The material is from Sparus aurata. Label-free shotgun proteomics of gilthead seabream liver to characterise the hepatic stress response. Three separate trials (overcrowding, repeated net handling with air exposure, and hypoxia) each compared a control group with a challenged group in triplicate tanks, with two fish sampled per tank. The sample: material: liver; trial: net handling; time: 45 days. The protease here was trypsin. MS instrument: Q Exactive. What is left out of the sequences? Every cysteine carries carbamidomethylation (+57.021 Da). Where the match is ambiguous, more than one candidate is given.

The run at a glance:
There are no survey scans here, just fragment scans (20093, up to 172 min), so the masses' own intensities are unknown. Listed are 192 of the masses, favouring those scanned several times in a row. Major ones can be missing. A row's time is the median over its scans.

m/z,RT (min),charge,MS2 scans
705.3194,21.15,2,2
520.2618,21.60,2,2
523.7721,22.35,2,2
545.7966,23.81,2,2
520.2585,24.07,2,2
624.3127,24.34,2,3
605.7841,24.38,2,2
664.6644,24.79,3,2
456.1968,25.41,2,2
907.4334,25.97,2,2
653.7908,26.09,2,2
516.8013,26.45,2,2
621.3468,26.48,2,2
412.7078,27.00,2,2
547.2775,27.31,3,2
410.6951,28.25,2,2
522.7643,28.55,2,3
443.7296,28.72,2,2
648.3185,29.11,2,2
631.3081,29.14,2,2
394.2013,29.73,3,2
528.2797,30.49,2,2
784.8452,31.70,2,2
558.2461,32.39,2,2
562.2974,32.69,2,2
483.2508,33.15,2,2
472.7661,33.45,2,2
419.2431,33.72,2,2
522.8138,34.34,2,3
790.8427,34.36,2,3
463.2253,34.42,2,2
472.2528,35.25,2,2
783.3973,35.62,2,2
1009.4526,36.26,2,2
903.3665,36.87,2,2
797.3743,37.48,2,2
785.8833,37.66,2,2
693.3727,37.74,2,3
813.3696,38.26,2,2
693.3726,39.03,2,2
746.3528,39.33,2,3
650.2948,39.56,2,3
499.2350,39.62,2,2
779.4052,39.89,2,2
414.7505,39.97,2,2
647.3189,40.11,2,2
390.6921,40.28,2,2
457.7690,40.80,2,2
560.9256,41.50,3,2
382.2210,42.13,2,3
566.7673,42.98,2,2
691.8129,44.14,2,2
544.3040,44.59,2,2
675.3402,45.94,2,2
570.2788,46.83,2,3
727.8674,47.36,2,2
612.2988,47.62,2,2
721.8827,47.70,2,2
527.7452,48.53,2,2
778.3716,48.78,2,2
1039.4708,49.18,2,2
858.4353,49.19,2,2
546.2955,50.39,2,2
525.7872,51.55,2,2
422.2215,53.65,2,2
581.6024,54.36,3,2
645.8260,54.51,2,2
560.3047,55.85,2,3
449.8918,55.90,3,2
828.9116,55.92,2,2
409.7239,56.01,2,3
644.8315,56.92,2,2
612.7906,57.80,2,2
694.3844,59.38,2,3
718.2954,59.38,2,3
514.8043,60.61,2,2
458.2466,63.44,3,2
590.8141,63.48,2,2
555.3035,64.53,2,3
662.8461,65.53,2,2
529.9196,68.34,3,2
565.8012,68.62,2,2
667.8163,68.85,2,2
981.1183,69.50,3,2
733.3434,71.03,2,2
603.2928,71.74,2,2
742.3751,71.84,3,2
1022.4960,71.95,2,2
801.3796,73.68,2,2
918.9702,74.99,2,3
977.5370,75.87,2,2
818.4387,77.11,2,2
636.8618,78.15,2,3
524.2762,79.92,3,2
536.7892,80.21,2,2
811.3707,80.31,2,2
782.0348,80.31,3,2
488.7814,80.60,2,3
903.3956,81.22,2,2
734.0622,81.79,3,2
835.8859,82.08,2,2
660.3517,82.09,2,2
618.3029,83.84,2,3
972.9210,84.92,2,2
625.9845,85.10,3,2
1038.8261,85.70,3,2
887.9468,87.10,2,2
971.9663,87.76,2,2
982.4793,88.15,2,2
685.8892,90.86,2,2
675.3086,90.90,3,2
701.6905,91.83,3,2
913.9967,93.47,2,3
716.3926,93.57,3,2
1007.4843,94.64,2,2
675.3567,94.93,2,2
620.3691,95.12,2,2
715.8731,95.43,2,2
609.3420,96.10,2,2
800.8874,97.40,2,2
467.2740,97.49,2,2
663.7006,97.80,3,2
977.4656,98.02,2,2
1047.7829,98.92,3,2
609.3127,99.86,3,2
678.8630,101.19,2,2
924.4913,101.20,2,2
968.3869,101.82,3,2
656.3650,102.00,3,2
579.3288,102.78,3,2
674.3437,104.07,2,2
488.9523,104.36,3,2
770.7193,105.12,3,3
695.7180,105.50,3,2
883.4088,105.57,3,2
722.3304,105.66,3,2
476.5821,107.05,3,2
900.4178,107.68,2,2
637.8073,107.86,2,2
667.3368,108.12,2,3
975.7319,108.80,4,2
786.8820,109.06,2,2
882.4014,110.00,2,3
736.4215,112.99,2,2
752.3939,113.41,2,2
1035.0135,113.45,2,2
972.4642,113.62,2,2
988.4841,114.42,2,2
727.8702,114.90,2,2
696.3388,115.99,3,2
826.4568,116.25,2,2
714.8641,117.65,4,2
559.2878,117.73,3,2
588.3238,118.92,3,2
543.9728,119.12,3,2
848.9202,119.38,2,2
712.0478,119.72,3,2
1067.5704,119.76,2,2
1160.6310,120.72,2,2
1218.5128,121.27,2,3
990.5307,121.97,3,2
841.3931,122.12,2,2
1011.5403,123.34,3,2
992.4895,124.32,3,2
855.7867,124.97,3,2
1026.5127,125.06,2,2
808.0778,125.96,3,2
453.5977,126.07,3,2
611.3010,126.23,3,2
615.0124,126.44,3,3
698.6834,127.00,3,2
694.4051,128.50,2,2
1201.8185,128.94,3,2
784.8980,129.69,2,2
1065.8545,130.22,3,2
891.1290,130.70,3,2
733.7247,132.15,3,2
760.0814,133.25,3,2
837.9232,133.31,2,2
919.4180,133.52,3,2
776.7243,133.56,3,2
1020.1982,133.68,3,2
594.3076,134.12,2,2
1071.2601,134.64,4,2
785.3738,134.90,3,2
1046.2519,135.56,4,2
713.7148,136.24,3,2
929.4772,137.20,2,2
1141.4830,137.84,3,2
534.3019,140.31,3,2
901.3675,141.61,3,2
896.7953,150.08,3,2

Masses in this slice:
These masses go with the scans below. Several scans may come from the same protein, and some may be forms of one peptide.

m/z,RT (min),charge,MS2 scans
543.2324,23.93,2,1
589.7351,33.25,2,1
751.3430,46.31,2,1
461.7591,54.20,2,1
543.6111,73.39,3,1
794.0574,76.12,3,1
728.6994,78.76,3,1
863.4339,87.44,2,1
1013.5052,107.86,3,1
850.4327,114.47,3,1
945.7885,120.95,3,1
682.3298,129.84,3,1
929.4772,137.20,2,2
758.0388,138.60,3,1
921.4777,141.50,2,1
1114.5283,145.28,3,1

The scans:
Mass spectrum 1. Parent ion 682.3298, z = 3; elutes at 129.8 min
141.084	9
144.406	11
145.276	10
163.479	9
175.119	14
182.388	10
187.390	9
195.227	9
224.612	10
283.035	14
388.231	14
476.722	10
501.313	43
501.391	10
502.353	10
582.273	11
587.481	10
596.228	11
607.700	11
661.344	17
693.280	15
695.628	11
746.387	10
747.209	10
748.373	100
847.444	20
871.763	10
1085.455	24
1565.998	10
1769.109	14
First choice: ASSFPHDVEDLVSCLNVR
Conf.: probable
From: Alpha-2-macroglobulin domain-containing protein (LOC115568597, A0A671V1M2)
Fragment assignments: {"175.119": "y1", "388.231": "y3", "501.313": "y4", "661.344": "y5", "693.280": "internal PHDVED", "748.373": "y6", "847.444": "y7", "1085.455": "b10"}

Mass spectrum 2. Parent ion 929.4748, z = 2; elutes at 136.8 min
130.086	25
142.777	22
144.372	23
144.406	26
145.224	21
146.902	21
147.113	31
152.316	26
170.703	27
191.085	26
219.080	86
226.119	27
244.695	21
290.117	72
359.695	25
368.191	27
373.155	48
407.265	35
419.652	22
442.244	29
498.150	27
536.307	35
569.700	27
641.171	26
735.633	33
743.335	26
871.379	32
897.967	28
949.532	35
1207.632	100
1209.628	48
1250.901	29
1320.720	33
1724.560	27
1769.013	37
First choice: M[Oxidation]AATFIGNSTAIQELFK
Conf.: secure
From: Tubulin beta chain (A0A671YHJ9)
Fragment assignments: {"130.086": "y1-NH3", "147.113": "y1", "191.085": "a2", "219.080": "b2", "226.119": "b3-CH4SO", "290.117": "b3", "373.155": "b4-H2O", "407.265": "y3", "536.307": "y4", "949.532": "y8", "1207.632": "y11", "1320.720": "y12"}

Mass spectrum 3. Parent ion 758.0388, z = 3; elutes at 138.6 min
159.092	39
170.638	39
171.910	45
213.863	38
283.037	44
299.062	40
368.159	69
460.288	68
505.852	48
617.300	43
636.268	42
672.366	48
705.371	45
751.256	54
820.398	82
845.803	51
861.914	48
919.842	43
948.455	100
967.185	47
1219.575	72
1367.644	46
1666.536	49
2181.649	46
First choice: GYFIQPTVFGDVQDNMTIAR
Conf.: probable
From: aldehyde dehydrogenase (NAD(+)) (ALDH2, A0A671XID6)
Fragment assignments: {"368.159": "b3", "460.288": "y4", "705.371": "y6", "820.398": "y7", "948.455": "y8", "1219.575": "y11"}

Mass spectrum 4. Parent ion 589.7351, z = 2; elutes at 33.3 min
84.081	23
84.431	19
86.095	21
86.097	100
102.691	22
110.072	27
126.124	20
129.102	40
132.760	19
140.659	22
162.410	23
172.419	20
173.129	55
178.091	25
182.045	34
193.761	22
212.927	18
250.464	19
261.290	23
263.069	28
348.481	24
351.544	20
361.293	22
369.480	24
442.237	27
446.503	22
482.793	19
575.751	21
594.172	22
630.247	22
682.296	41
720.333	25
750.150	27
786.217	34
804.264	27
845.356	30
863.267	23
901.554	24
First choice: DM[Oxidation]AYCPYSR
Conf.: probable
From: Cytidine deaminase (zgc:103586, A0A671UIU3)
Fragment assignments: {"263.069": "b2", "682.296": "y5", "845.356": "y6"}

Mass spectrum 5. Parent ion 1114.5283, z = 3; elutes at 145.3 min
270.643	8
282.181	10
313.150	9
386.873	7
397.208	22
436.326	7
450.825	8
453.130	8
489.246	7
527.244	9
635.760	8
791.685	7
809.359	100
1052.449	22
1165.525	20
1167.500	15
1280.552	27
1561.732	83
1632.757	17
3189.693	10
First choice: AVTTGDFSMAADVTQTLAPAIDIQDPYNMER
Conf.: uncertain
From: Threonine synthase-like 2 (THNSL2, A0A671Y9U6), if the peptide is right
Fragment assignments: {"282.181": "internal LAP", "397.208": "internal PAID", "527.244": "b6-H2O", "809.359": "y6", "1052.449": "y8", "1165.525": "y9", "1167.500": "b12", "1280.552": "y10", "1561.732": "y13", "1632.757": "y14"}

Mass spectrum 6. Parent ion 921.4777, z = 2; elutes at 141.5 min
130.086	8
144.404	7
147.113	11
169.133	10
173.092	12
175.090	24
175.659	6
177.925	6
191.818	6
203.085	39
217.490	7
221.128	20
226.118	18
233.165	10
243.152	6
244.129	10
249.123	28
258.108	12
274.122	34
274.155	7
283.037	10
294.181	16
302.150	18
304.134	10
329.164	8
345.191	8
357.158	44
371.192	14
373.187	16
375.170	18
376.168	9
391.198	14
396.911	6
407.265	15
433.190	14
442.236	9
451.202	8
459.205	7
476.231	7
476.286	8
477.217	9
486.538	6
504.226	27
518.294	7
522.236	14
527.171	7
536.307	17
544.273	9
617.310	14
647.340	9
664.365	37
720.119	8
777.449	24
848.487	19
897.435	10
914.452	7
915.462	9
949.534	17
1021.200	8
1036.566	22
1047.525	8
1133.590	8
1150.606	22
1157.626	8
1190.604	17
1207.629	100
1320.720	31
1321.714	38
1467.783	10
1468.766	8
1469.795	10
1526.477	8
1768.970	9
Relative to scan 2, this peptide measures about 15.99 Da lighter. The peaks in common include that scan's y1, y3, y4, y8, y11 and y12. Moved by the same mass: scan 2's b2 to 203.085, b3 to 274.122.
First choice: MAATFIGNSTAIQELFK
Conf.: secure
From: Tubulin beta chain (A0A671YHJ9)
Fragment assignments: {"130.086": "y1-NH3", "147.113": "y1", "173.092": "internal AT", "175.090": "a2", "203.085": "b2", "221.128": "internal TF-CO", "226.118": "internal AAT-H2O", "244.129": "internal AAT", "249.123": "internal TF", "258.108": "internal QE", "274.122": "b3", "294.181": "y2", "357.158": "b4-H2O", "371.192": "internal IQE", "375.170": "b4", "391.198": "internal AATF", "407.265": "y3", "504.226": "b5-H2O", "518.294": "y4-H2O", "522.236": "b5", "536.307": "y4", "617.310": "b6-H2O", "647.340": "y5-NH3", "664.365": "y5", "777.449": "y6", "848.487": "y7", "949.534": "y8", "1036.566": "y9", "1133.590": "y10-NH3", "1150.606": "y10", "1190.604": "y11-NH3", "1207.629": "y11", "1320.720": "y12", "1321.714": "y12 13C", "1467.783": "y13"}

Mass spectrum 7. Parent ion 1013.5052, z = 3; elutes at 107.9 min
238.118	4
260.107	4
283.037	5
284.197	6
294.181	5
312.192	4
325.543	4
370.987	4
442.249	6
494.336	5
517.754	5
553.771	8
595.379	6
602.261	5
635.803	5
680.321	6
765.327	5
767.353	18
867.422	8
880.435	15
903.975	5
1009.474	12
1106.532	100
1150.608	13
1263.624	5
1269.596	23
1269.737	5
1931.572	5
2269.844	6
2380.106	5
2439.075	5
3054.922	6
First choice: HATNVM[Oxidation]RSWLFQHIGHPYPTEDEKK selected as M+1
Conf.: uncertain
From: Pbx/knotted 1 homeobox 1.1 (PKNOX1, A0A671TQ95), if the peptide is right
Fragment assignments: {"553.771": "y9++", "680.321": "b11++", "1009.474": "y8", "1106.532": "y9"}

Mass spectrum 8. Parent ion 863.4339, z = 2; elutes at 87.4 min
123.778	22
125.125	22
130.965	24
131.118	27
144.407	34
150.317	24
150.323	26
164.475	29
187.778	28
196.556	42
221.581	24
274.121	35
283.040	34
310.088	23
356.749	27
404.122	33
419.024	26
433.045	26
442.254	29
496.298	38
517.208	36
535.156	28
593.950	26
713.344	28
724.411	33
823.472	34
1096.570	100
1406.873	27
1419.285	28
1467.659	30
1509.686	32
First choice: ICDQISDAVLDAHLR
Conf.: probable
From: S-adenosylmethionine synthase (MAT1A, A0A671YP32)
Fragment assignments: {"274.121": "b2", "404.122": "internal CDQ", "496.298": "y4", "517.208": "b4", "724.411": "y6", "823.472": "y7", "1096.570": "y10"}

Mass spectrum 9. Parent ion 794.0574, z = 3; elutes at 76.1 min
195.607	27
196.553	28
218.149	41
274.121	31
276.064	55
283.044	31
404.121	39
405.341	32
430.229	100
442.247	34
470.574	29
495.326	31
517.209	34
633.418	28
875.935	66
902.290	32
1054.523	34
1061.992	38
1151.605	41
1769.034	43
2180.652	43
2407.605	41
First choice: ICDQISDAVLDAHLRQDPDAK
Conf.: probable
From: S-adenosylmethionine synthase (MAT1A, A0A671YP32)
Fragment assignments: {"218.149": "y2", "274.121": "b2", "404.121": "internal CDQ", "430.229": "y4", "517.209": "b4", "875.935": "y16++"}

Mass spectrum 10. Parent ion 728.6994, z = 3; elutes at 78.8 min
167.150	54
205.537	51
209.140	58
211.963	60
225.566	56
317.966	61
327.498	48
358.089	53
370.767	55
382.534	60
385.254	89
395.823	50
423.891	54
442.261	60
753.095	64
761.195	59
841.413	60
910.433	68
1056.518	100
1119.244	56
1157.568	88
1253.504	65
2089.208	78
First choice: HVGTDAFLSVTGEQYGHPIR
Conf.: uncertain
From: Stromal cell-derived factor 2-like 1 (SDF2L1, A0A671VFL4), if the peptide is right
Fragment assignments: {"209.140": "a2", "385.254": "y3", "841.413": "b8", "910.433": "b9-H2O", "1056.518": "y9", "1157.568": "y10"}

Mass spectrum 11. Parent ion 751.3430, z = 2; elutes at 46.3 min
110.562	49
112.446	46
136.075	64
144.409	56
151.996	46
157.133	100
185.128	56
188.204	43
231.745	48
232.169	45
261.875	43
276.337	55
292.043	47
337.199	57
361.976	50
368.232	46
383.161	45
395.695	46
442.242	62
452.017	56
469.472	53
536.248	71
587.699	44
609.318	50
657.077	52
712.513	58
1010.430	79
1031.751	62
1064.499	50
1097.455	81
First choice: ALGYSGGSCLTQCK
Conf.: probable
From: Im:7138535 (im:7138535, A0A671WVP8)
Fragment assignments: {"136.075": "immonium Y", "157.133": "a2", "185.128": "b2", "536.248": "y4", "1010.430": "y9", "1097.455": "y10"}

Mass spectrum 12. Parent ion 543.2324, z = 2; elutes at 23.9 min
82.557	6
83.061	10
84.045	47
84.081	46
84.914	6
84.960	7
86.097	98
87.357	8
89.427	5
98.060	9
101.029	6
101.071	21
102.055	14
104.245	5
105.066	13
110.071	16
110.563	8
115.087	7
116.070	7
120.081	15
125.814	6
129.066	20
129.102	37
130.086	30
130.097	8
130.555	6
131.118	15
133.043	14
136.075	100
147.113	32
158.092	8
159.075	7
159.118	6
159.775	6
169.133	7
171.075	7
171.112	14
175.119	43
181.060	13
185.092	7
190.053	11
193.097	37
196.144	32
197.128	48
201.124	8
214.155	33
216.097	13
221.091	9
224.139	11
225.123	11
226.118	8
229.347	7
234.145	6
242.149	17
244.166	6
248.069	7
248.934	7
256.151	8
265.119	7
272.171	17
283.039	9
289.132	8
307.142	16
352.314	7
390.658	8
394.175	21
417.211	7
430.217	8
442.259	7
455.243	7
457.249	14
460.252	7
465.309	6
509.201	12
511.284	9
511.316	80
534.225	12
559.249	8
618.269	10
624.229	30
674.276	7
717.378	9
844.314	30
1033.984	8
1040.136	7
First choice: QIGYDDSCK
Conf.: secure
From: S-adenosylmethionine synthase (MAT2A, A0A671UVG1)
Fragment assignments: {"84.045": "immonium Q-NH3", "84.081": "immonium K-NH3", "86.097": "immonium L/I", "101.071": "a1", "129.102": "y1-H2O", "130.086": "y1-NH3", "133.043": "immonium C(cam)", "136.075": "immonium Y", "147.113": "y1", "214.155": "a2", "224.139": "b2-H2O", "225.123": "b2-NH3", "242.149": "b2", "289.132": "y2-H2O", "307.142": "y2", "394.175": "y3", "509.201": "y4", "534.225": "parent-H2O++", "559.249": "b5-H2O", "624.229": "y5", "674.276": "b6-H2O", "844.314": "y7"}

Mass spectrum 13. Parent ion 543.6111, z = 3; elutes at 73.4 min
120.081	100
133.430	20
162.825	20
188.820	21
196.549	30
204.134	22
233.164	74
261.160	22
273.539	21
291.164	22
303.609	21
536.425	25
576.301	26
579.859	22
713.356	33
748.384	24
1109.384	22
First choice: LFINNQWHDAVSGK
Conf.: probable
From: aldehyde dehydrogenase (NAD(+)) (ALDH2, A0A671XID6)
Fragment assignments: {"120.081": "immonium F", "204.134": "y2", "233.164": "a2", "261.160": "b2", "291.164": "y3", "576.301": "y6", "713.356": "y7"}

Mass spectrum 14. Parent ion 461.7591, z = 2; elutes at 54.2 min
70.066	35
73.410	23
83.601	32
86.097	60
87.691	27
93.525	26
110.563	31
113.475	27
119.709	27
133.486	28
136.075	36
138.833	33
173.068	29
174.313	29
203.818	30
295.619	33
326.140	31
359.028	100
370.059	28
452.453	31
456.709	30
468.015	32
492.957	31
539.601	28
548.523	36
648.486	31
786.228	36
First choice: SHTHSLLK
Conf.: uncertain
From: Copine Va (CPNE5, A0A671YUQ1), if the peptide is right
Fragment assignments: {"86.097": "immonium L/I", "326.140": "b3"}

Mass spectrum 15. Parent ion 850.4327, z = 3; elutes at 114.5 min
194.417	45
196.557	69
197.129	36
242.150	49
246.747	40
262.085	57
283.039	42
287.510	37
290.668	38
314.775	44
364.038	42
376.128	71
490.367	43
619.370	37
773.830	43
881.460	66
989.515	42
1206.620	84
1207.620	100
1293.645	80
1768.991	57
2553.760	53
First choice: TCNVLVALEQQSPDIAQGVHVDR
Conf.: uncertain
From: S-adenosylmethionine synthase (MAT1A, A0A671YP32), if the peptide is right
Fragment assignments: {"262.085": "b2", "376.128": "b3", "881.460": "y8", "1206.620": "y11", "1207.620": "y11 13C", "1293.645": "y12"}

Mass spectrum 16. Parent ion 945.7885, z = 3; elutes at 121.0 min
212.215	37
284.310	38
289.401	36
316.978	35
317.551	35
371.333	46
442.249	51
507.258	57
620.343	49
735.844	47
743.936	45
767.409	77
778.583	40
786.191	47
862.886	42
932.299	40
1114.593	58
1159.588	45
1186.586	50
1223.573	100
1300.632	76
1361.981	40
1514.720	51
First choice: HTGPGILSM[Oxidation]ANAGPNTNGSQFFLCTVK
Conf.: uncertain
From: Peptidyl-prolyl cis-trans isomerase (LOC115592636, A0A671YKH6), if the peptide is right
Fragment assignments: {"507.258": "y4", "620.343": "y5", "767.409": "y6", "1159.588": "b13-CH4SO", "1186.586": "y10", "1223.573": "b13", "1300.632": "y11"}

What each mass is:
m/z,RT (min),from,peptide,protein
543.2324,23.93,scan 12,QIGYDDSCK,MAT2A
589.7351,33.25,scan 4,DM[Oxidation]AYCPYSR,Cytidine deaminase (A0A671UIU3)
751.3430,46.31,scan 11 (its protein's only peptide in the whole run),ALGYSGGSCLTQCK,Im:7138535 (A0A671WVP8) (rests on one peptide)
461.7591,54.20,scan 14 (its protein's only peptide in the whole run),SHTHSLLK (uncertain),"CPNE5, if the peptide is right (rests on one peptide)"
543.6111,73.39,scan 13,LFINNQWHDAVSGK,ALDH2
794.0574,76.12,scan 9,ICDQISDAVLDAHLRQDPDAK,MAT1A
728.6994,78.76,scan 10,HVGTDAFLSVTGEQYGHPIR (uncertain),"SDF2L1, if the peptide is right"
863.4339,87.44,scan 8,ICDQISDAVLDAHLR,MAT1A
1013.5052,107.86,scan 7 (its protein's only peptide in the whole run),HATNVM[Oxidation]RSWLFQHIGHPYPTEDEKK selected as M+1 (only a guess),"PKNOX1, if the peptide is right (rests on one peptide)"
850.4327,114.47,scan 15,TCNVLVALEQQSPDIAQGVHVDR (uncertain),"MAT1A, if the peptide is right"
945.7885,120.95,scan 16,HTGPGILSM[Oxidation]ANAGPNTNGSQFFLCTVK (uncertain),"Peptidyl-prolyl cis-trans isomerase (A0A671YKH6), if the peptide is right"
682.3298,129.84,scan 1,ASSFPHDVEDLVSCLNVR,Alpha-2-macroglobulin domain-containing protein (A0A671V1M2)
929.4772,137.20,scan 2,M[Oxidation]AATFIGNSTAIQELFK,Tubulin beta chain (A0A671YHJ9)
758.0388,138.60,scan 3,GYFIQPTVFGDVQDNMTIAR,ALDH2
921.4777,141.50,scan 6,MAATFIGNSTAIQELFK,Tubulin beta chain (A0A671YHJ9)
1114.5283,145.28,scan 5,AVTTGDFSMAADVTQTLAPAIDIQDPYNMER (uncertain),"THNSL2, if the peptide is right"

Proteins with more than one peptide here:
- Scans 3 and 13: 2 peptides of aldehyde dehydrogenase (NAD(+)) (ALDH2, A0A671XID6). These scans cover residues 43-56 and 399-418 of its 521 residues.
- Scans 8 and 9: 2 peptides of S-adenosylmethionine synthase (MAT1A, A0A671YP32). These scans cover residues 33-53 of its 395 residues. Scan 15 may belong here too.